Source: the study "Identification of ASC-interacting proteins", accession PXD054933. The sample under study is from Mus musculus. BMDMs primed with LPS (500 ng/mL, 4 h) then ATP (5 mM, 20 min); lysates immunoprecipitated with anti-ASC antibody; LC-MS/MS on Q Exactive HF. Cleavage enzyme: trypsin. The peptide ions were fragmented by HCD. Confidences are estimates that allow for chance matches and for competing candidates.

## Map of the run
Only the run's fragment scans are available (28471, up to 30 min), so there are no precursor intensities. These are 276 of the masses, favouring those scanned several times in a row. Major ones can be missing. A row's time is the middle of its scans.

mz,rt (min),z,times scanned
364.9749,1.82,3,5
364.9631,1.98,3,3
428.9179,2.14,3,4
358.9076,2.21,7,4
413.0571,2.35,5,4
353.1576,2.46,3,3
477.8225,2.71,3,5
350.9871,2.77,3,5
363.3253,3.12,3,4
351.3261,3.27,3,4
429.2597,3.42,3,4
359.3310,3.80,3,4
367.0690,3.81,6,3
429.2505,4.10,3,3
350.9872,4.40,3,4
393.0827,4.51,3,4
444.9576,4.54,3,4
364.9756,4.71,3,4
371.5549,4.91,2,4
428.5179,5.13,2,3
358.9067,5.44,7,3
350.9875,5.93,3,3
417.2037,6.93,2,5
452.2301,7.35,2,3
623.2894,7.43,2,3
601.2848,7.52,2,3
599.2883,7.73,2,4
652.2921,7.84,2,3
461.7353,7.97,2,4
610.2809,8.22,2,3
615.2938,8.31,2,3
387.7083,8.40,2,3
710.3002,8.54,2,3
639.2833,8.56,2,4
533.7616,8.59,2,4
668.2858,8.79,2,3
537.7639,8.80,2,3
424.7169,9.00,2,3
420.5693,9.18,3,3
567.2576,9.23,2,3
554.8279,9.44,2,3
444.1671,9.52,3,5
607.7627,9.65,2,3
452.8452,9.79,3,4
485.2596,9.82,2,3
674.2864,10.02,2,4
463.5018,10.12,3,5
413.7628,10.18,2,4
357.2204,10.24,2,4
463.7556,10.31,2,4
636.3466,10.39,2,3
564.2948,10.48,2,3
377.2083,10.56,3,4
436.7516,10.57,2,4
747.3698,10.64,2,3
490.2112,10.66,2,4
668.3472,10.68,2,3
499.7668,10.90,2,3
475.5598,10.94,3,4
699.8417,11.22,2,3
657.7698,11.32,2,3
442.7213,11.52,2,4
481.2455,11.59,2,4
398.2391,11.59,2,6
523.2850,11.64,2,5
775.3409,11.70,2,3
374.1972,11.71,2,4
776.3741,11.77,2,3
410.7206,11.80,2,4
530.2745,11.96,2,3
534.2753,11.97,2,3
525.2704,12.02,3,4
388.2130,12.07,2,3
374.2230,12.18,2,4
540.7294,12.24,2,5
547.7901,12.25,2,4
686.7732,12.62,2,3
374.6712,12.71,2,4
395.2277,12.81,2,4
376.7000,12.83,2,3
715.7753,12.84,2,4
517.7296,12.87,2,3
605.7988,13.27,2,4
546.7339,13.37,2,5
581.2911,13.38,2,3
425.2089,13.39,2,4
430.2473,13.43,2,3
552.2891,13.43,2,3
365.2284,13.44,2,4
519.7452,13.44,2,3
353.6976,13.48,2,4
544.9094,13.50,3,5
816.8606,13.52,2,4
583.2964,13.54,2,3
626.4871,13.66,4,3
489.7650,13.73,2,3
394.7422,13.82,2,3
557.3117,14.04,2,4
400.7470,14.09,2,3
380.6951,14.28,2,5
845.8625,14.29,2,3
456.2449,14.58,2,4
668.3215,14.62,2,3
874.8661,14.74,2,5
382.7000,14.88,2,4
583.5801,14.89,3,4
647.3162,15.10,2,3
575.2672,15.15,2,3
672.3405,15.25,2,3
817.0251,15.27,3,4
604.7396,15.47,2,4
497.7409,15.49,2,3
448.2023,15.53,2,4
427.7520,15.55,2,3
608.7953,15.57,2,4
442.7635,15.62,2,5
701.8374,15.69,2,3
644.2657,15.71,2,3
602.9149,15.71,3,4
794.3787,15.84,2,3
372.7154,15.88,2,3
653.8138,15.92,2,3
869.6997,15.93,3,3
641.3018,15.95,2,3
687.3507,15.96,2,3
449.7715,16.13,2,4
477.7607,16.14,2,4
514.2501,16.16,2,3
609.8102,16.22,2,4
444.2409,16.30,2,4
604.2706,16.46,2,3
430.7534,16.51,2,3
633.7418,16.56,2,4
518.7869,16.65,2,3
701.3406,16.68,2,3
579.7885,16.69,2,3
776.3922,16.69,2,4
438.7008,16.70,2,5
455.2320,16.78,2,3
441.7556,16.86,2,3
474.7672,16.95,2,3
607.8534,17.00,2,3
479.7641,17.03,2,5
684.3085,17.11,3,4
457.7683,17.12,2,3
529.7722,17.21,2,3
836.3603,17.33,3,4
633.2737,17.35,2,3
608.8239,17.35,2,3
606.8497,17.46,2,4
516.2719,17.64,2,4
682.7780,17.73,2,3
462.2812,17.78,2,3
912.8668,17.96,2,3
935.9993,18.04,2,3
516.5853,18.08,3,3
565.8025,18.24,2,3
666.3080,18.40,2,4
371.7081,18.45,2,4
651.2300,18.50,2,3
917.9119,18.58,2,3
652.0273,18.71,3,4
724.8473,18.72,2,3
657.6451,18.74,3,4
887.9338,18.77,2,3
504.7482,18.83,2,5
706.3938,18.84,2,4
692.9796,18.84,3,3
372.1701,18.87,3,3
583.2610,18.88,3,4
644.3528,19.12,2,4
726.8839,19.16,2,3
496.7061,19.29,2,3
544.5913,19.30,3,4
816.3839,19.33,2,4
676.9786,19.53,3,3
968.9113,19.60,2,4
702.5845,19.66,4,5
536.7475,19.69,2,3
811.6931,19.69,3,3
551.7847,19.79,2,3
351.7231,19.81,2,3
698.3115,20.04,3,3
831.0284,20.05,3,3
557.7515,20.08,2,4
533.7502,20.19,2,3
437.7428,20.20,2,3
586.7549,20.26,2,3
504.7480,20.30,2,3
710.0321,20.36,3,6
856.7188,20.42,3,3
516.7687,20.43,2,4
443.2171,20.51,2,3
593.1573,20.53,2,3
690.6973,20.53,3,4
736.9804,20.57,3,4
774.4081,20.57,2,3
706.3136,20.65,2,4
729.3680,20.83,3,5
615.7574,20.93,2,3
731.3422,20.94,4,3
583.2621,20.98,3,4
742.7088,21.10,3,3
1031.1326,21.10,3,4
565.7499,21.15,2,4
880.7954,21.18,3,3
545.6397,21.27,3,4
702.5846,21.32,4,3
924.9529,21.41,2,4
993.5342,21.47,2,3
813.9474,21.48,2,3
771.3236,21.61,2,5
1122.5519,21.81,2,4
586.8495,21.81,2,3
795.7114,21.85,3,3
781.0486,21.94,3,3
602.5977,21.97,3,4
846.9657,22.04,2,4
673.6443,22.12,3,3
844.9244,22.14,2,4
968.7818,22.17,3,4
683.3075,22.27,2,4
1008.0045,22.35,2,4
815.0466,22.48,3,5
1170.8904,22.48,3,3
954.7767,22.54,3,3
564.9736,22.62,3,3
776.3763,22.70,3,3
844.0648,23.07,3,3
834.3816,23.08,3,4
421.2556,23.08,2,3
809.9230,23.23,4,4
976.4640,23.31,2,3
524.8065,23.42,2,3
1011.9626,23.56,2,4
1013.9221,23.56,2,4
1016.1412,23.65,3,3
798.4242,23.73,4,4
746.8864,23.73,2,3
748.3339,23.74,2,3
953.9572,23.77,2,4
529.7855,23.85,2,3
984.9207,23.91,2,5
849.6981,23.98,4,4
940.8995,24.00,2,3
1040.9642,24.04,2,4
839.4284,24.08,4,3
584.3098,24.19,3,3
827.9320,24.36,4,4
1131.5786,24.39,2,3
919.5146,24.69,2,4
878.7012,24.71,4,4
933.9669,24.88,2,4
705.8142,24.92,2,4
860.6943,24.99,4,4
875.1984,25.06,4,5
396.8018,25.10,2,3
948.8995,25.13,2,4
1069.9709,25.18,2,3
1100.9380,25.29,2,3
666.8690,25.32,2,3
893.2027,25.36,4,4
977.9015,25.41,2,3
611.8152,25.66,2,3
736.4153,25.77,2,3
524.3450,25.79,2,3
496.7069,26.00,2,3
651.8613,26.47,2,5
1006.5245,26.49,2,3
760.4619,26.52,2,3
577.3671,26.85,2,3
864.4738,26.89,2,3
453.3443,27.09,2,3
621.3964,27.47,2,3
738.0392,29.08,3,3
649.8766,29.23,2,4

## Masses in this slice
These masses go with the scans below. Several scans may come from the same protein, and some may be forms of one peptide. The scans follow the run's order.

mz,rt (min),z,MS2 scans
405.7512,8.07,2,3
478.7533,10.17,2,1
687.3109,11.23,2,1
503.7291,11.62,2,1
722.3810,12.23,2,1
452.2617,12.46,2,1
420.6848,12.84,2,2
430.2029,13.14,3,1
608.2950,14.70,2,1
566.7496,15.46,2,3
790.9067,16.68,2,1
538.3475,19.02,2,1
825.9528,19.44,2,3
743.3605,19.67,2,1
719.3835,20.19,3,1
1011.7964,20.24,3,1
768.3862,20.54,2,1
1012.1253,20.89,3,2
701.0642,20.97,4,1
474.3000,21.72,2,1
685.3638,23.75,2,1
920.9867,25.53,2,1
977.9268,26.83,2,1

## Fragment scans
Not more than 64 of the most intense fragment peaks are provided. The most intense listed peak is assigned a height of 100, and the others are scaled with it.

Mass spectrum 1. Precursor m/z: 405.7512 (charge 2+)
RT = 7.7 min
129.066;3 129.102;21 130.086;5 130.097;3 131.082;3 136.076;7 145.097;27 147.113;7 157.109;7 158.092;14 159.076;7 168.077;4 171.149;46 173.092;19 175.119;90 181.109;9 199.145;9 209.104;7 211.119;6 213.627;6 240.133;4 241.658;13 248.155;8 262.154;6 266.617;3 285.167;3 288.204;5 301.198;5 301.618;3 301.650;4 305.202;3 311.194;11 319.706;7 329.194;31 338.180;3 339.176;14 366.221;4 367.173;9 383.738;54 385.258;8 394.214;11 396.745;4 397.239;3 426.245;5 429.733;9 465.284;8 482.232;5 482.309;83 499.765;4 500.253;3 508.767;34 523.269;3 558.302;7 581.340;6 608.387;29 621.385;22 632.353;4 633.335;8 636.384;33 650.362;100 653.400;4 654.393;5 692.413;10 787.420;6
Best hit: TARPPLR
Confidence: tentative
Fragment assignments:
m/z 145.097: a_2
m/z 157.109: y_1-H2O
m/z 158.092: y_1-NH3
m/z 173.092: b_2
m/z 175.119: y_1
m/z 213.627: b_4^2+
m/z 241.658: y_4^2+
m/z 262.154: b_5^2+
m/z 288.204: y_2
m/z 301.198: a_3
m/z 311.194: y_5-NH3^2+
m/z 319.706: y_5^2+
m/z 329.194: b_3
m/z 385.258: y_3
m/z 396.745: prec-H2O^2+
m/z 397.239: prec-NH3^2+
m/z 426.245: b_4
m/z 465.284: y_4-NH3
m/z 482.309: y_4
m/z 608.387: a_6
m/z 621.385: y_5-NH3
m/z 636.384: b_6

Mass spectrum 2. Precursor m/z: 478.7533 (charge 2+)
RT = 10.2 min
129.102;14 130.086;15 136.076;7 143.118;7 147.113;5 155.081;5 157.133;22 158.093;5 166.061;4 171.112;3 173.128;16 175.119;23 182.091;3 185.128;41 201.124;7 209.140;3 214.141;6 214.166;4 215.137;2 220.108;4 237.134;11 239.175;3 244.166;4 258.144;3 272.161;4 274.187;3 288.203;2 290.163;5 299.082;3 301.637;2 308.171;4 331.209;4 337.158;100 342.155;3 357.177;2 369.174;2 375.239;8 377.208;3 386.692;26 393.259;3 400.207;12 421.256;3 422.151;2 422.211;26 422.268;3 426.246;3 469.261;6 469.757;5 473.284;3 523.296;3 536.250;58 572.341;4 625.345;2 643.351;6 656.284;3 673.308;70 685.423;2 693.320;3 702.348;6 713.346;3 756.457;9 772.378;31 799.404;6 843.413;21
Best hit: IAVHC[+58.0055]TVR
Confidence: fairly confident
From: Large ribosomal subunit protein uL5 (Rpl11, Q9CXW4)
Fragment assignments:
m/z 143.118: int(AV-CO)
m/z 157.133: a_2
m/z 158.093: y_1-NH3
m/z 171.112: int(AV)
m/z 173.128: int(TV-CO)
m/z 175.119: y_1
m/z 185.128: b_2
m/z 201.124: int(TV)
m/z 209.140: int(VH-CO)
m/z 237.134: int(VH)
m/z 274.187: y_2
m/z 299.082: int(HC[+58.0055])
m/z 308.171: int(AVH)
m/z 337.158: y_5^2+
m/z 375.239: y_3
m/z 386.692: y_6^2+
m/z 393.259: a_4
m/z 421.256: b_4
m/z 422.211: y_7^2+
m/z 536.250: y_4
m/z 656.284: y_5-NH3
m/z 673.308: y_5
m/z 772.378: y_6
m/z 843.413: y_7

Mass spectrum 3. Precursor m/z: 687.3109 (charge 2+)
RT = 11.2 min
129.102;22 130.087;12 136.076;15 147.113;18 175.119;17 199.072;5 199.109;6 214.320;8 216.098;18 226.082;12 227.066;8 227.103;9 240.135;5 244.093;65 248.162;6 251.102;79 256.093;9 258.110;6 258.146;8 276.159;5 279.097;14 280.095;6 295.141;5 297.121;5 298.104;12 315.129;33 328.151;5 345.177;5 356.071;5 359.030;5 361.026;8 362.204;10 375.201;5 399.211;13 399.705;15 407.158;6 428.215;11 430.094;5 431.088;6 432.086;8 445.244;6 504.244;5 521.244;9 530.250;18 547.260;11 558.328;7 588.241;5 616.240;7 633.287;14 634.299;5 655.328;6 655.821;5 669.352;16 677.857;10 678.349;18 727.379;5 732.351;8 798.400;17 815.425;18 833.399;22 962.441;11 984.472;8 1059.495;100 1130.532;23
Best hit: NEAPETVEEAER
Confidence: confident
From: Interferon-induced very large GTPase 1 (Gvin1, Q80SU7)
Fragment assignments:
m/z 175.119: y_1
m/z 199.109: int(PE-CO)
m/z 216.098: a_2
m/z 226.082: b_2-H2O
m/z 227.066: b_2-NH3
m/z 227.103: int(PE)
m/z 244.093: b_2
m/z 297.121: b_3-H2O
m/z 298.104: b_3-NH3
m/z 315.129: b_3
m/z 328.151: int(PET)
m/z 375.201: y_3
m/z 504.244: y_4
m/z 521.244: y_9-H2O^2+
m/z 530.250: y_9^2+
m/z 633.287: y_5
m/z 732.351: y_6
m/z 833.399: y_7
m/z 962.441: y_8
m/z 1059.495: y_9
m/z 1130.532: y_10

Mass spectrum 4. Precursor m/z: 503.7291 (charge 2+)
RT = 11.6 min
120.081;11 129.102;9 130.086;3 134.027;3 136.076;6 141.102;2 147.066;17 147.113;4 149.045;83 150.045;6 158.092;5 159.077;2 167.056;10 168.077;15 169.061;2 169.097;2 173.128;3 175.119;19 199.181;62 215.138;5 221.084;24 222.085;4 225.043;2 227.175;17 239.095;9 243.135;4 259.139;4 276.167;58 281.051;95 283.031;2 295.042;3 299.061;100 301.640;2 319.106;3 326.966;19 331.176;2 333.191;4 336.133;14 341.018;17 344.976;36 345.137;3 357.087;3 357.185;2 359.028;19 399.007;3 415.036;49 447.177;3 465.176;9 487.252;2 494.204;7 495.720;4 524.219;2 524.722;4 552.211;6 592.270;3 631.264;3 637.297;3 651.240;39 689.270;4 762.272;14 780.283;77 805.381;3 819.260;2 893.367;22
Best hit: LLEGEEC[+58.0055]R
Confidence: fairly confident
From: Keratin, type II cytoskeletal 2 epidermal (KRT2, P35908, Homo sapiens) (or a close relative), a common contaminant
Fragment assignments:
m/z 158.092: y_1-NH3
m/z 175.119: y_1
m/z 199.181: a_2
m/z 227.175: b_2
m/z 319.106: y_2-NH3
m/z 336.133: y_2
m/z 465.176: y_3
m/z 651.240: y_5
m/z 762.272: y_6-H2O
m/z 780.283: y_6
m/z 893.367: y_7

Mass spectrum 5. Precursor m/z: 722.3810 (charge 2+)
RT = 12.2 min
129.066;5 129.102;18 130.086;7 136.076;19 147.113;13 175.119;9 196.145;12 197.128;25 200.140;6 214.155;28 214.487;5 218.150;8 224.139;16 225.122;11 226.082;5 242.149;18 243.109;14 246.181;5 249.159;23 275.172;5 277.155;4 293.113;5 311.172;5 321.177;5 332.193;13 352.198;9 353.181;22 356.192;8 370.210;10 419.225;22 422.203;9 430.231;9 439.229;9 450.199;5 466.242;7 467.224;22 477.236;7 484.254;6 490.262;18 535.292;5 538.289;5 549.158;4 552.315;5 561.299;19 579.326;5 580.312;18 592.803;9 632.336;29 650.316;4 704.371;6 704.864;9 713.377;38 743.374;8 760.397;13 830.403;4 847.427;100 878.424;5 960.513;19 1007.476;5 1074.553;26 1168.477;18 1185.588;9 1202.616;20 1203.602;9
Best hit: QLQNISQAAASGGAK
Confidence: confident
From: Cytoplasmic dynein 1 heavy chain 1 (Dync1h1, Q9JHU4)
Fragment assignments:
m/z 129.066: int(GA)
m/z 129.102: y_1-H2O
m/z 130.086: y_1-NH3
m/z 147.113: y_1
m/z 200.140: y_2-H2O
m/z 214.155: a_2
m/z 218.150: y_2
m/z 224.139: b_2-H2O
m/z 225.122: b_2-NH3
m/z 242.149: b_2
m/z 243.109: int(QN)
m/z 275.172: y_3
m/z 332.193: y_4
m/z 352.198: b_3-H2O
m/z 353.181: b_3-NH3
m/z 356.192: int(LQN)
m/z 370.210: b_3
m/z 419.225: y_5
m/z 466.242: b_4-H2O
m/z 467.224: b_4-NH3
m/z 484.254: b_4
m/z 490.262: y_6
m/z 561.299: y_7
m/z 579.326: b_5-H2O
m/z 580.312: b_5-NH3
m/z 592.803: y_13-H2O^2+
m/z 632.336: y_8
m/z 713.377: prec-H2O^2+
m/z 743.374: y_9-NH3
m/z 760.397: y_9
m/z 830.403: y_10-NH3
m/z 847.427: y_10
m/z 960.513: y_11
m/z 1074.553: y_12
m/z 1185.588: y_13-NH3
m/z 1202.616: y_13

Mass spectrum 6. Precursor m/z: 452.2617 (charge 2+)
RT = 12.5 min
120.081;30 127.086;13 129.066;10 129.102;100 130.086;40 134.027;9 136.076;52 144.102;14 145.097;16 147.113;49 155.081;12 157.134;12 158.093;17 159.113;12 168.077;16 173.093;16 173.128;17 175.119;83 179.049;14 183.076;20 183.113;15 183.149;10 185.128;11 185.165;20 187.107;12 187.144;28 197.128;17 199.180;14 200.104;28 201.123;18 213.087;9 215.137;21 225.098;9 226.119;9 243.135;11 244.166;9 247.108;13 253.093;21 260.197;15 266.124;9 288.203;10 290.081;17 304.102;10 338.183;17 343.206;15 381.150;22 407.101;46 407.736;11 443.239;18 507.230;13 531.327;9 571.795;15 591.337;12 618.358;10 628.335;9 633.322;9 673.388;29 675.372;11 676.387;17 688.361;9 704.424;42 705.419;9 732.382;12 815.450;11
Best hit: AQLETTLK
Confidence: leaning
From: Putative helicase MOV-10 (Mov10, P23249), if the peptide is right
Fragment assignments:
m/z 129.102: y_1-H2O
m/z 130.086: y_1-NH3
m/z 147.113: y_1
m/z 183.076: b_2-NH3
m/z 200.104: b_2
m/z 260.197: y_2
m/z 407.736: y_7-H2O^2+
m/z 591.337: y_5
m/z 704.424: y_6
m/z 815.450: y_7-NH3

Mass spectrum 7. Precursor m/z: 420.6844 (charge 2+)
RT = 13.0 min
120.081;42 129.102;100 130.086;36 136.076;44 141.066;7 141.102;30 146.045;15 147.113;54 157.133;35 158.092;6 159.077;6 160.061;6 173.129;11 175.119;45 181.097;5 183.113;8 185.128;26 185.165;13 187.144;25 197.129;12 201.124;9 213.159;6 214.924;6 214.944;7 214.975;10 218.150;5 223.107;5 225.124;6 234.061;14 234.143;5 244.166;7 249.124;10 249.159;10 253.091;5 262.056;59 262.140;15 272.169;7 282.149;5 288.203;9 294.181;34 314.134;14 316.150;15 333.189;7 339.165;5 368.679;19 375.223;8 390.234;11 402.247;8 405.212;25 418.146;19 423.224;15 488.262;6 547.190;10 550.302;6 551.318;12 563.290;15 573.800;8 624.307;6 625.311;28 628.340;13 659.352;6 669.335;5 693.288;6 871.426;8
Best hit: not identified

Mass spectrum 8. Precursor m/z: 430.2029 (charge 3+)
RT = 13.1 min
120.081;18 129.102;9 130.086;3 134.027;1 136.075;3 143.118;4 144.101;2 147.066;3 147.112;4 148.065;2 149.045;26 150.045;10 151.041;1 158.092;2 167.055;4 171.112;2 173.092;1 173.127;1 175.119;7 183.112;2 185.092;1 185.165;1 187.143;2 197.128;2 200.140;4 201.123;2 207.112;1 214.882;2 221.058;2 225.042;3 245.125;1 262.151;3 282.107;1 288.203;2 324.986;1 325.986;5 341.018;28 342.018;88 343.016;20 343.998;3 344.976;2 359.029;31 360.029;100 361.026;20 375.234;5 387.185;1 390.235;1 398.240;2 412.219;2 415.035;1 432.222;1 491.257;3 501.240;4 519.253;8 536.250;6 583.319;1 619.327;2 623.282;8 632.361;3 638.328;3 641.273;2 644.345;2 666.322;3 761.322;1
Best hit: RSTSSFSC[+58.0055]LSR
Confidence: fairly confident
From: Keratin, type II cytoskeletal 2 epidermal (KRT2, P35908, Homo sapiens) (or a close relative), a common contaminant
Fragment assignments:
m/z 120.081: F immonium
m/z 158.092: y_1-NH3
m/z 175.119: y_1
m/z 245.125: y_2-NH3
m/z 262.151: y_2
m/z 375.234: y_3
m/z 432.222: b_4
m/z 491.257: a_5
m/z 501.240: b_5-H2O
m/z 519.253: b_5
m/z 536.250: y_4
m/z 623.282: y_5
m/z 638.328: a_6
m/z 666.322: b_6

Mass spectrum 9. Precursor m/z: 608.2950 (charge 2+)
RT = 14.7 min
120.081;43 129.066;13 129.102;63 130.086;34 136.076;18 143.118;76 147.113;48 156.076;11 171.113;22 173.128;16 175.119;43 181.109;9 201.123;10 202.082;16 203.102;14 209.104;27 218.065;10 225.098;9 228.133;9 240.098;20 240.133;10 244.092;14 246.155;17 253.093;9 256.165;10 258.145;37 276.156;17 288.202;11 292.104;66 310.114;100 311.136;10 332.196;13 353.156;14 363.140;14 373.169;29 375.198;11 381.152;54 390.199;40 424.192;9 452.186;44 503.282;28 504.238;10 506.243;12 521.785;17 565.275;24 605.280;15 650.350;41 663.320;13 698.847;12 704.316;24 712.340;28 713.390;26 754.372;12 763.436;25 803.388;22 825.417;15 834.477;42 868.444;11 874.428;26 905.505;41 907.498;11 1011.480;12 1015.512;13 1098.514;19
Best hit: no confident match

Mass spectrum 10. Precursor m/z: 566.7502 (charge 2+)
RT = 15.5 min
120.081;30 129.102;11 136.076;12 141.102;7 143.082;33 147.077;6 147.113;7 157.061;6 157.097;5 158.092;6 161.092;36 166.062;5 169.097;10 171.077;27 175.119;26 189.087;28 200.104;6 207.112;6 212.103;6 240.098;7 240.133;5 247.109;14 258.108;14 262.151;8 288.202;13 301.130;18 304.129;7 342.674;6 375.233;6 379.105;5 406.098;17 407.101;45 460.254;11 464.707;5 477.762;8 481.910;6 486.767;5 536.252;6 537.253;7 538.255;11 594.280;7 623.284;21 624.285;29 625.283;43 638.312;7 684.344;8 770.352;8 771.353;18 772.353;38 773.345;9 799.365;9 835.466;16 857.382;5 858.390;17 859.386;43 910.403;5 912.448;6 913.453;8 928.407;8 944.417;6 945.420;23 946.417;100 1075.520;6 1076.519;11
Against scan 8, the neutral mass is about 156.10 Da lighter. Recurring here: scan 8's y_1, y_2, y_3, y_4 and y_5.
Best hit: STSSFSC[+58.0055]LSR
Confidence: fairly confident
From: Keratin, type II cytoskeletal 2 epidermal (KRT2, P35908, Homo sapiens) (or a close relative), a common contaminant
Fragment assignments:
m/z 120.081: F immonium
m/z 158.092: y_1-NH3
m/z 161.092: a_2
m/z 171.077: b_2-H2O
m/z 175.119: y_1
m/z 189.087: b_2
m/z 258.108: b_3-H2O
m/z 262.151: y_2
m/z 375.233: y_3
m/z 536.252: y_4
m/z 623.284: y_5
m/z 770.352: y_6
m/z 857.382: y_7
m/z 944.417: y_8

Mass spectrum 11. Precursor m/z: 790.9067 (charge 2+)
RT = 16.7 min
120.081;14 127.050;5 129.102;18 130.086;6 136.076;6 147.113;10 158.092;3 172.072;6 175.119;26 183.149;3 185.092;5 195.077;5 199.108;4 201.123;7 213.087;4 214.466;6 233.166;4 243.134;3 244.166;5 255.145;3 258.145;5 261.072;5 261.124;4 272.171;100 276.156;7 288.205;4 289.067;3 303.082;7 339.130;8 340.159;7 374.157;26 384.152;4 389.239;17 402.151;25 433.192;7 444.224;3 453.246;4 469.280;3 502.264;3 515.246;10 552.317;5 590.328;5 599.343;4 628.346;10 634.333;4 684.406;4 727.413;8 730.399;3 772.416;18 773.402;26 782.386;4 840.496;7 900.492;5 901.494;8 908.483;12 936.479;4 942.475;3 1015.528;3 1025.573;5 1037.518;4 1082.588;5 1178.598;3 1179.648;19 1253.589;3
Best hit: ETGNPGGQLVLAGDPR
Confidence: confident
From: Putative helicase MOV-10 (Mov10, P23249)
Fragment assignments:
m/z 158.092: y_1-NH3
m/z 175.119: y_1
m/z 213.087: b_2-H2O
m/z 255.145: y_2-NH3
m/z 272.171: y_2
m/z 340.159: int(PGGQ)
m/z 384.152: b_4-H2O
m/z 444.224: y_4
m/z 453.246: int(PGGQL)
m/z 552.317: int(PGGQLV)
m/z 590.328: y_12^2+
m/z 628.346: y_6
m/z 727.413: y_7
m/z 782.386: prec-NH3^2+
m/z 840.496: y_8
m/z 1025.573: y_10
m/z 1082.588: y_11
m/z 1179.648: y_12

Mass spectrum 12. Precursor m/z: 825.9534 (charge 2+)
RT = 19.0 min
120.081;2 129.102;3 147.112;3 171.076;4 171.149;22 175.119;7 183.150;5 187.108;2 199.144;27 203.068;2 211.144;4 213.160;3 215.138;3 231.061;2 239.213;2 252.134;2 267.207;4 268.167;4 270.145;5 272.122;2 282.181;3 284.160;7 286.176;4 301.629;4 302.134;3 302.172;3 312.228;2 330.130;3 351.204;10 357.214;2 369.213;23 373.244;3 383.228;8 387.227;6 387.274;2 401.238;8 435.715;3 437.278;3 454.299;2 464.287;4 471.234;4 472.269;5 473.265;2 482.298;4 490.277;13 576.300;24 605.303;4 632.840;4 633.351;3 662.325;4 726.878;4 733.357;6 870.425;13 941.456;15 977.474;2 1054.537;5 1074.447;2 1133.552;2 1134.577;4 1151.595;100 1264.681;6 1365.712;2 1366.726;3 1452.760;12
Best hit: unidentified

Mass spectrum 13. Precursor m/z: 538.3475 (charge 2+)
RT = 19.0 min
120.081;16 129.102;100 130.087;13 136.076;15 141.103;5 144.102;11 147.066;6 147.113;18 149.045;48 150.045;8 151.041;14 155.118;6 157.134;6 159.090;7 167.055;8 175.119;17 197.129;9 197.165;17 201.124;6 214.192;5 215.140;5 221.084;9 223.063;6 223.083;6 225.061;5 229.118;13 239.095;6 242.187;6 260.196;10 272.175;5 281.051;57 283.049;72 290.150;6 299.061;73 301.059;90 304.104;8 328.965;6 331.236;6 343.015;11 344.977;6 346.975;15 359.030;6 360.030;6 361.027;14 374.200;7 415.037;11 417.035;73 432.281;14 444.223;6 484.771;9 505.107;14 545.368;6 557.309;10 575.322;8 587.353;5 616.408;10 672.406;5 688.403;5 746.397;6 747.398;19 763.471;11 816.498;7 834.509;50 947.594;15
Best hit: KIAFAITAIK
Confidence: confident
From: Small ribosomal subunit protein uS13 (Rps18, P62270)
Fragment assignments:
m/z 120.081: F immonium
m/z 129.102: y_1-H2O
m/z 130.087: y_1-NH3
m/z 147.113: y_1
m/z 214.192: a_2
m/z 242.187: b_2
m/z 260.196: y_2
m/z 331.236: y_3
m/z 432.281: y_4
m/z 545.368: y_5
m/z 616.408: y_6
m/z 763.471: y_7
m/z 816.498: b_8
m/z 834.509: y_8
m/z 947.594: y_9

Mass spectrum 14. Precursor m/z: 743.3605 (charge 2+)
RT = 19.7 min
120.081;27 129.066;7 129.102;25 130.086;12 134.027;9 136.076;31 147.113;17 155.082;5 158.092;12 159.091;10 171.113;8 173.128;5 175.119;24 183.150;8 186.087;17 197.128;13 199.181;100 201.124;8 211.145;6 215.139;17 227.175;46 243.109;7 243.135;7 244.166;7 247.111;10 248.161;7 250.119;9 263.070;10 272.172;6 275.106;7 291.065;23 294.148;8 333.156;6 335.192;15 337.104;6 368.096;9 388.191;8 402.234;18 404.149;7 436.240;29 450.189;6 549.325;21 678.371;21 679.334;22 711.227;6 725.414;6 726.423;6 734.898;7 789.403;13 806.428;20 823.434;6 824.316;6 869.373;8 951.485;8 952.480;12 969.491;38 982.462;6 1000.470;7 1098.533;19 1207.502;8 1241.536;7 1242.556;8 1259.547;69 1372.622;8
Best hit: LLC[+58.0055]EYQELTSTK
Confidence: fairly confident
Fragment assignments:
m/z 129.102: y_1-H2O
m/z 130.086: y_1-NH3
m/z 136.076: Y immonium
m/z 147.113: y_1
m/z 197.128: int(LT-H2O)
m/z 199.181: a_2
m/z 215.139: int(LT)
m/z 227.175: b_2
m/z 243.135: int(EL)
m/z 247.111: int(LC[+58.0055]-CO)
m/z 248.161: y_2
m/z 263.070: int(C[+58.0055]E-CO)
m/z 275.106: int(LC[+58.0055])
m/z 291.065: int(C[+58.0055]E)
m/z 335.192: y_3
m/z 388.191: b_3
m/z 404.149: int(LC[+58.0055]E)
m/z 436.240: y_4
m/z 549.325: y_5
m/z 678.371: y_6
m/z 789.403: y_7-NH3
m/z 806.428: y_7
m/z 951.485: y_8-H2O
m/z 969.491: y_8
m/z 1098.533: y_9
m/z 1241.536: y_10-H2O
m/z 1259.547: y_10
m/z 1372.622: y_11

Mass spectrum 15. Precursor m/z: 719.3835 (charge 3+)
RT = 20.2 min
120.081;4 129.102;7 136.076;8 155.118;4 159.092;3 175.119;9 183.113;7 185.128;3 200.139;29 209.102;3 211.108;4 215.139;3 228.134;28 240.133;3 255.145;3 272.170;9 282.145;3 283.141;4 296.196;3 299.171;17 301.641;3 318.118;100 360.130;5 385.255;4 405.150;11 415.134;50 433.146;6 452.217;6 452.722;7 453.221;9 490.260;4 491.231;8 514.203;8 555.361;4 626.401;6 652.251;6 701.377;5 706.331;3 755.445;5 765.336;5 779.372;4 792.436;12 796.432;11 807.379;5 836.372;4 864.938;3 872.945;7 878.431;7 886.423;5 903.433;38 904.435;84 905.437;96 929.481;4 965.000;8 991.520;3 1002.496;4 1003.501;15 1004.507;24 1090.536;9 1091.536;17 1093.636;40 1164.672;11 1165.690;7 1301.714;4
Best hit: NLALC[+58.0055]PANHAPLQEAAVIPR
Confidence: fairly confident
From: Junction plakoglobin (Jup, Q02257)
Fragment assignments:
m/z 175.119: y_1
m/z 200.139: a_2
m/z 211.108: b_2-NH3
m/z 228.134: b_2
m/z 255.145: y_2-NH3
m/z 272.170: y_2
m/z 282.145: b_3-NH3
m/z 283.141: int(PAN)
m/z 299.171: b_3
m/z 385.255: y_3
m/z 555.361: y_5
m/z 626.401: y_6
m/z 755.445: y_7
m/z 792.436: y_15^2+
m/z 872.945: y_16^2+
m/z 929.481: y_17^2+
m/z 965.000: y_18^2+
m/z 991.520: b_19^2+
m/z 1093.636: y_10
m/z 1164.672: y_11
m/z 1301.714: y_12

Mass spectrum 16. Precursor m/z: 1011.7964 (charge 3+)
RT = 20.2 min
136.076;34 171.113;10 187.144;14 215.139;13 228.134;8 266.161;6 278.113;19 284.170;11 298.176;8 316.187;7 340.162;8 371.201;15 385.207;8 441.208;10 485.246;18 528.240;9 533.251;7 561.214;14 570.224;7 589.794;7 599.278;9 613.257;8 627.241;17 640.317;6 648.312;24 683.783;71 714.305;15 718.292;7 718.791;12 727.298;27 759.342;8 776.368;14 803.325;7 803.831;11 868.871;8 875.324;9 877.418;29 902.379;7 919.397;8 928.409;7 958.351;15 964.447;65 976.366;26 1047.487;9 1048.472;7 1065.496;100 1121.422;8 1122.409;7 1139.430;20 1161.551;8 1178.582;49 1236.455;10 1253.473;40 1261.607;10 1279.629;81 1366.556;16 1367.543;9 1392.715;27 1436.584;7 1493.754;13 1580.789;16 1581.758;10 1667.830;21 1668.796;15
Best hit: TPQNSADC[+58.0055]TYNLSSTLTLTSTQYNSHK
Confidence: tentative
Other possibilities: PTQNSADC[+58.0055]TYNLSSTLTLTSTQYNSHK - tentative
The order of two neighbouring residues is in doubt.
Fragment assignments under the best match:
m/z 136.076: Y immonium
m/z 171.113: a_2
m/z 187.144: int(TL-CO)
m/z 215.139: int(TL)
m/z 228.134: int(NL)
m/z 266.161: y_2-H2O
m/z 278.113: int(YN)
m/z 284.170: y_2
m/z 298.176: int(TLT-H2O)
m/z 316.187: int(TLT)
m/z 340.162: int(PQN)
m/z 371.201: y_3
m/z 441.208: b_4
m/z 485.246: y_4
m/z 528.240: b_5
m/z 533.251: y_9^2+
m/z 589.794: y_10^2+
m/z 599.278: b_6
m/z 613.257: int(PQNSAD)
m/z 640.317: y_11^2+
m/z 648.312: y_5
m/z 714.305: b_7
m/z 759.342: y_6-NH3
m/z 776.368: y_6
m/z 875.324: b_8
m/z 877.418: y_7
m/z 958.351: b_9-H2O
m/z 964.447: y_8
m/z 976.366: b_9
m/z 1047.487: y_9-H2O
m/z 1048.472: y_9-NH3
m/z 1065.496: y_9
m/z 1121.422: b_10-H2O
m/z 1122.409: b_10-NH3
m/z 1139.430: b_10
m/z 1161.551: y_10-NH3
m/z 1178.582: y_10
m/z 1236.455: b_11-NH3
m/z 1253.473: b_11
m/z 1261.607: y_11-H2O
m/z 1279.629: y_11
m/z 1366.556: b_12
m/z 1392.715: y_12
m/z 1493.754: y_13
m/z 1580.789: y_14
m/z 1667.830: y_15

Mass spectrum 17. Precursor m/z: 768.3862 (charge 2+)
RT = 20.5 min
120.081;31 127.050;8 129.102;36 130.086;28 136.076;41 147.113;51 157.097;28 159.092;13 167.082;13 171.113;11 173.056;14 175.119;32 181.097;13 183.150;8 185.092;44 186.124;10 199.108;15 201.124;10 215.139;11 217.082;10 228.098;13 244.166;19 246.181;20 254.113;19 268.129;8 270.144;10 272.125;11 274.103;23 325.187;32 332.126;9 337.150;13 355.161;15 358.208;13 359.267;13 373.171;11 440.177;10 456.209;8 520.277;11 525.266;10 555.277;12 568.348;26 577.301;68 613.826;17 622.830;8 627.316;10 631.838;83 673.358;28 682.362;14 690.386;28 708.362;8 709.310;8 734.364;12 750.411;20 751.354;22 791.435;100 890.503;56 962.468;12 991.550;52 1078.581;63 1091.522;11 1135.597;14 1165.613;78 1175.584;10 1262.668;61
Best hit: GDTPSSTVTLGC[+58.0055]LVK
Confidence: fairly confident
Fragment assignments:
m/z 129.102: y_1-H2O
m/z 130.086: y_1-NH3
m/z 147.113: y_1
m/z 157.097: int(PS-CO)
m/z 167.082: int(PS-H2O)
m/z 171.113: int(LG)
m/z 173.056: b_2
m/z 181.097: int(TP-H2O)
m/z 185.092: int(PS)
m/z 199.108: int(TP)
m/z 201.124: int(TV)
m/z 215.139: int(TL)
m/z 217.082: int(DT)
m/z 246.181: y_2
m/z 254.113: int(PSS-H2O)
m/z 272.125: int(PSS)
m/z 274.103: b_3
m/z 332.126: int(LGC[+58.0055])
m/z 359.267: y_3
m/z 373.171: int(TPSS)
m/z 440.177: b_5-H2O
m/z 520.277: y_4
m/z 577.301: y_5
m/z 622.830: y_12-H2O^2+
m/z 631.838: y_12^2+
m/z 673.358: y_6-NH3
m/z 682.362: y_13^2+
m/z 690.386: y_6
m/z 791.435: y_7
m/z 890.503: y_8
m/z 991.550: y_9
m/z 1078.581: y_10
m/z 1165.613: y_11
m/z 1262.668: y_12

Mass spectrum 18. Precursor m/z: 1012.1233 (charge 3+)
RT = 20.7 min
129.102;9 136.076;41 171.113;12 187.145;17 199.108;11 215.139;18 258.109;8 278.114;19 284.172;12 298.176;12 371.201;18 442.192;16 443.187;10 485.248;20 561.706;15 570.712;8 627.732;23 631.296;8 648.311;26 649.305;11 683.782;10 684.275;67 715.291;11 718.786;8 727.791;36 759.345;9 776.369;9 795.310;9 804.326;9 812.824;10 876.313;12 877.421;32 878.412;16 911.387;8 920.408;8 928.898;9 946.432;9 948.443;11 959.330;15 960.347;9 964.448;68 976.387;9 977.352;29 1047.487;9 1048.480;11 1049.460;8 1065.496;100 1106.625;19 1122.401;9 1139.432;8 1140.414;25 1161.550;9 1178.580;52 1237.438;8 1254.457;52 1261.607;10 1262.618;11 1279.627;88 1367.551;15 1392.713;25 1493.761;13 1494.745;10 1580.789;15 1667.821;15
Best hit: TPQN[+0.9840]SADC[+58.0055]TYNLSSTLTLTSTQYNSHK
Confidence: tentative
Other possibilities: PTQN[+0.9840]SADC[+58.0055]TYNLSSTLTLTSTQYNSHK - doubtful; TPQ[+0.9840]NSADC[+58.0055]TYNLSSTLTLTSTQYNSHK - doubtful
Fragment assignments under the best match:
m/z 129.102: y_1-H2O
m/z 136.076: Y immonium
m/z 171.113: a_2
m/z 187.145: int(TL-CO)
m/z 199.108: b_2
m/z 215.139: int(TL)
m/z 278.114: int(YN)
m/z 284.172: y_2
m/z 371.201: y_3
m/z 442.192: b_4
m/z 485.248: y_4
m/z 648.311: y_5
m/z 715.291: b_7
m/z 759.345: y_6-NH3
m/z 776.369: y_6
m/z 877.421: y_7
m/z 946.432: y_8-H2O
m/z 964.448: y_8
m/z 977.352: b_9
m/z 1047.487: y_9-H2O
m/z 1065.496: y_9
m/z 1122.401: b_10-H2O
m/z 1140.414: b_10
m/z 1161.550: y_10-NH3
m/z 1178.580: y_10
m/z 1237.438: b_11-NH3
m/z 1254.457: b_11
m/z 1261.607: y_11-H2O
m/z 1262.618: y_11-H2O 13C
m/z 1279.627: y_11
m/z 1367.551: b_12
m/z 1392.713: y_12
m/z 1493.761: y_13
m/z 1580.789: y_14
m/z 1667.821: y_15

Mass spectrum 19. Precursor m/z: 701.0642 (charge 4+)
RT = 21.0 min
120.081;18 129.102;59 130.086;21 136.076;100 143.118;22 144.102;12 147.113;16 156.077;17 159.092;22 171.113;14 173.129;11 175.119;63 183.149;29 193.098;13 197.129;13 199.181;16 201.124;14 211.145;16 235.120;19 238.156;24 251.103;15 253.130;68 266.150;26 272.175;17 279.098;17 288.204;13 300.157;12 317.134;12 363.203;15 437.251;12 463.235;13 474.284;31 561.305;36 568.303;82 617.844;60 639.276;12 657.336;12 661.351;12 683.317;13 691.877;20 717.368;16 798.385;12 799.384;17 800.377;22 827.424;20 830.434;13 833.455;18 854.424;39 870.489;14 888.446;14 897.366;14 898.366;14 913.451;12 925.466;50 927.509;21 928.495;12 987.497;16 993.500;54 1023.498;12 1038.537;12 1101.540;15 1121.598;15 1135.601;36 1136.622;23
Best hit: not identified

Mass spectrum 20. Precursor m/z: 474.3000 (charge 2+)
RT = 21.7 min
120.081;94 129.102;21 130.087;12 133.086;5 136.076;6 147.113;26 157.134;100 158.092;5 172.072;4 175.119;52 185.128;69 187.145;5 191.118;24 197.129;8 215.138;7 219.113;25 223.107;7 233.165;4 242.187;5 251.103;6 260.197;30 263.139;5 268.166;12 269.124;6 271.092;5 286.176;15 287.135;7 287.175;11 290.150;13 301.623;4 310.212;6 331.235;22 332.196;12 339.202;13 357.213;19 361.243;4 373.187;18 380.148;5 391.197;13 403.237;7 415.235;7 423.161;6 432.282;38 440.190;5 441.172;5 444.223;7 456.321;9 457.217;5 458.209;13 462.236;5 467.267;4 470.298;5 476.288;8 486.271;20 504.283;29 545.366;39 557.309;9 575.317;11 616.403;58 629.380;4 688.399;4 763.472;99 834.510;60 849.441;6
Compared with scan 13, the neutral mass is about 128.09 Da lighter. Shared peaks include that scan's y_1, y_2, y_3, y_4, y_5, y_6, y_7 and y_8. Shifted by that mass: scan 13's b_8 to 688.399 (b_7 here).
Best hit: IAFAITAIK
Confidence: confident
From: Small ribosomal subunit protein uS13 (Rps18, P62270)
Fragment assignments:
m/z 120.081: F immonium
m/z 129.102: y_1-H2O
m/z 130.087: y_1-NH3
m/z 147.113: y_1
m/z 157.134: a_2
m/z 185.128: b_2
m/z 187.145: int(IT-CO)
m/z 191.118: int(AF-CO)
m/z 197.129: int(IT-H2O)
m/z 215.138: int(IT)
m/z 219.113: int(AF)
m/z 242.187: y_2-H2O
m/z 260.197: y_2
m/z 268.166: int(AIT-H2O)
m/z 286.176: int(AIT)
m/z 290.150: int(AFA)
m/z 331.235: y_3
m/z 332.196: b_3
m/z 357.213: int(AITA)
m/z 403.237: b_4
m/z 432.282: y_4
m/z 545.366: y_5
m/z 616.403: y_6
m/z 688.399: b_7
m/z 763.472: y_7
m/z 834.510: y_8

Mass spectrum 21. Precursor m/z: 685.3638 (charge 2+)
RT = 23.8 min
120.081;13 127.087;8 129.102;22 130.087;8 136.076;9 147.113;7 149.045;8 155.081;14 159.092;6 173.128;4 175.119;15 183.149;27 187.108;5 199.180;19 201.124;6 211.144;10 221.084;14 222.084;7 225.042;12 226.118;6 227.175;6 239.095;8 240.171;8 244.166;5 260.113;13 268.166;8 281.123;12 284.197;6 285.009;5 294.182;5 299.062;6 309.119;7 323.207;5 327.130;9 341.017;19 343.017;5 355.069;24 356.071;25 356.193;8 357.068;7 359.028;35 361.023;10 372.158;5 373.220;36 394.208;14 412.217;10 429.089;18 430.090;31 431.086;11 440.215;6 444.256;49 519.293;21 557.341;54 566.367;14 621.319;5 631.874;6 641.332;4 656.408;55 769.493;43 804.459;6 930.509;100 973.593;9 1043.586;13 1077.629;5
Best hit: GDGPIC[+58.0055]LVLAPTR
Confidence: fairly confident
From: Probable ATP-dependent RNA helicase DDX5 (Ddx5, Q61656) (or a close relative)
Fragment assignments:
m/z 127.087: int(GP-CO)
m/z 155.081: int(GP)
m/z 175.119: y_1
m/z 183.149: int(PI-CO)
m/z 211.144: int(PI)
m/z 268.166: int(GPI)
m/z 284.197: int(VLA)
m/z 309.119: b_4-H2O
m/z 327.130: b_4
m/z 356.193: y_3-NH3
m/z 372.158: int(PIC[+58.0055])
m/z 373.220: y_3
m/z 412.217: a_5
m/z 440.215: b_5
m/z 444.256: y_4
m/z 557.341: y_5
m/z 656.408: y_6
m/z 769.493: y_7
m/z 930.509: y_8
m/z 1043.586: y_9

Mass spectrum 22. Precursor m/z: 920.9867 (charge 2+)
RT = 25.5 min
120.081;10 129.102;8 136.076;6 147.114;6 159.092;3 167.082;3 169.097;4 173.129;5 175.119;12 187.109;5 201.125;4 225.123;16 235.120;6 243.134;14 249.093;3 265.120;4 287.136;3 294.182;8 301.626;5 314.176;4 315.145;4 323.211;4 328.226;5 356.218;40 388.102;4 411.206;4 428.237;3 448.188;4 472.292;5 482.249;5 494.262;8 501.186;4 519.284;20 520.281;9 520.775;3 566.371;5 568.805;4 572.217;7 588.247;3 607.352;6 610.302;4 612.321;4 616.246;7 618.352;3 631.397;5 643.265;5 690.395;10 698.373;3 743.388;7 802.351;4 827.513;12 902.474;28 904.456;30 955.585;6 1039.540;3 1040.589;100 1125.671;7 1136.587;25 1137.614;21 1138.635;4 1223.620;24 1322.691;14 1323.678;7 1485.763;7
Best hit: (+42.01)-SILYVSPHPDAFPSLR
Confidence: confident
From: Valine--tRNA ligase (Vars1, Q9Z1Q9)
Fragment assignments:
m/z 120.081: F immonium
m/z 136.076: Y immonium
m/z 169.097: int(VS-H2O)
m/z 173.129: int(SL-CO)
m/z 175.119: y_1
m/z 187.109: int(VS)
m/z 201.125: int(SL)
m/z 225.123: b_2-H2O
m/z 235.120: int(PH)
m/z 243.134: b_2
m/z 328.226: a_3
m/z 356.218: b_3
m/z 472.292: y_4
m/z 519.284: b_4
m/z 568.805: y_10^2+
m/z 612.321: y_11^2+
m/z 618.352: b_5
m/z 690.395: y_6
m/z 743.388: y_13^2+
m/z 902.474: y_8
m/z 1039.540: y_9
m/z 1136.587: y_10
m/z 1223.620: y_11
m/z 1322.691: y_12
m/z 1485.763: y_13

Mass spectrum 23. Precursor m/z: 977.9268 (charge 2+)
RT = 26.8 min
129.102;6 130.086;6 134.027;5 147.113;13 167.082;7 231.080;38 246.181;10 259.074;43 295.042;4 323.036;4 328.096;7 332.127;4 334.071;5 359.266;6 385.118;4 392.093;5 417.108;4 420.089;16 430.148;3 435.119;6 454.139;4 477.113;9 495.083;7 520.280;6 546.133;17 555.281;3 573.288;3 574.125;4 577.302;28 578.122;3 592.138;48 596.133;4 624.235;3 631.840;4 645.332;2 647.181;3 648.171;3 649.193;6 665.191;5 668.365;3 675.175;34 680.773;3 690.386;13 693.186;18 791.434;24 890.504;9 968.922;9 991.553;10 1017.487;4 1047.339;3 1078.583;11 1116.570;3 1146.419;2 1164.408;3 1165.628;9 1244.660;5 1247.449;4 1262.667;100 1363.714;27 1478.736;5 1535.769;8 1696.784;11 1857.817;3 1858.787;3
Compared with scan 17, the neutral mass is about 419.08 Da heavier. The peaks in common include that scan's y_5, y_6, y_7, y_8, y_9, y_10, y_12 and y_12^2+. Shifted by that mass: that scan's b_2 to 592.138 (b_5 here), b_3 to 693.186 (b_6 here).
Best hit: PC[+58.0055]C[+58.0055]GDTPSSTVTLGC[+58.0055]LVK
Confidence: fairly confident
Fragment assignments:
m/z 129.102: y_1-H2O
m/z 130.086: y_1-NH3
m/z 147.113: y_1
m/z 231.080: a_2
m/z 246.181: y_2
m/z 259.074: b_2
m/z 295.042: int(C[+58.0055]C[+58.0055]-CO)
m/z 323.036: int(C[+58.0055]C[+58.0055])
m/z 332.127: int(LGC[+58.0055])
m/z 334.071: int(C[+58.0055]GD)
m/z 359.266: y_3
m/z 392.093: a_3
m/z 420.089: b_3
m/z 435.119: int(C[+58.0055]GDT)
m/z 477.113: b_4
m/z 495.083: int(C[+58.0055]C[+58.0055]GD)
m/z 520.280: y_4
m/z 573.288: int(PSSTVT)
m/z 574.125: b_5-H2O
m/z 577.302: y_5
m/z 592.138: b_5
m/z 631.840: y_12^2+
m/z 665.191: a_6
m/z 675.175: b_6-H2O
m/z 690.386: y_6
m/z 693.186: b_6
m/z 791.434: y_7
m/z 890.504: y_8
m/z 968.922: prec-H2O^2+
m/z 991.553: y_9
m/z 1047.339: b_10-H2O
m/z 1078.583: y_10
m/z 1146.419: b_11-H2O
m/z 1164.408: b_11
m/z 1244.660: y_12-H2O
m/z 1247.449: b_12-H2O
m/z 1262.667: y_12
m/z 1363.714: y_13
m/z 1478.736: y_14
m/z 1535.769: y_15
m/z 1696.784: y_16

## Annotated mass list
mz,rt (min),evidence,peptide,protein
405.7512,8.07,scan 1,TARPPLR (uncertain),-
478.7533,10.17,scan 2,IAVHC[+58.0055]TVR,Rpl11
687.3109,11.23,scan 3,NEAPETVEEAER,Gvin1
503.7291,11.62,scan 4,LLEGEEC[+58.0055]R,"KRT2 of Homo sapiens (or a close relative), a contaminant"
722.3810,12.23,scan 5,QLQNISQAAASGGAK,Dync1h1
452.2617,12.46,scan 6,AQLETTLK (uncertain),"Mov10, if the peptide is right"
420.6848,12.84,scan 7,unassigned,-
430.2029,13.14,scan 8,RSTSSFSC[+58.0055]LSR,"KRT2 of Homo sapiens (or a close relative), a contaminant"
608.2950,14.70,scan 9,unassigned,-
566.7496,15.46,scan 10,STSSFSC[+58.0055]LSR,"KRT2 of Homo sapiens (or a close relative), a contaminant"
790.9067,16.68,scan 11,ETGNPGGQLVLAGDPR,Mov10
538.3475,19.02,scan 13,KIAFAITAIK,Rps18
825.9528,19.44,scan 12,unassigned,-
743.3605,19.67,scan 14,LLC[+58.0055]EYQELTSTK,-
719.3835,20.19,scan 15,NLALC[+58.0055]PANHAPLQEAAVIPR,Jup
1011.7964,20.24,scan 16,TPQNSADC[+58.0055]TYNLSSTLTLTSTQYNSHK (only a guess),-
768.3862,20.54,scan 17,GDTPSSTVTLGC[+58.0055]LVK,-
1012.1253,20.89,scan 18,TPQN[+0.9840]SADC[+58.0055]TYNLSSTLTLTSTQYNSHK (uncertain),-
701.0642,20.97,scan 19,unassigned,-
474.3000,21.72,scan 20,IAFAITAIK,Rps18
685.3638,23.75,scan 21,GDGPIC[+58.0055]LVLAPTR,Ddx5 (or a close relative)
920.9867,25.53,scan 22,(+42.01)-SILYVSPHPDAFPSLR,Vars1
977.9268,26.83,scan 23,PC[+58.0055]C[+58.0055]GDTPSSTVTLGC[+58.0055]LVK,-

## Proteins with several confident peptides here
- Scans 4, 8 and 10: 3 peptides of Keratin, type II cytoskeletal 2 epidermal (KRT2, P35908, Homo sapiens), a common contaminant. These scans cover residues 35-45 and 483-490 of its 639 residues. 1 of the peptides could also come from a close relative.
- Scans 13 and 20: 2 peptides of Small ribosomal subunit protein uS13 (Rps18, P62270). These scans cover residues 25-34 of its 152 residues.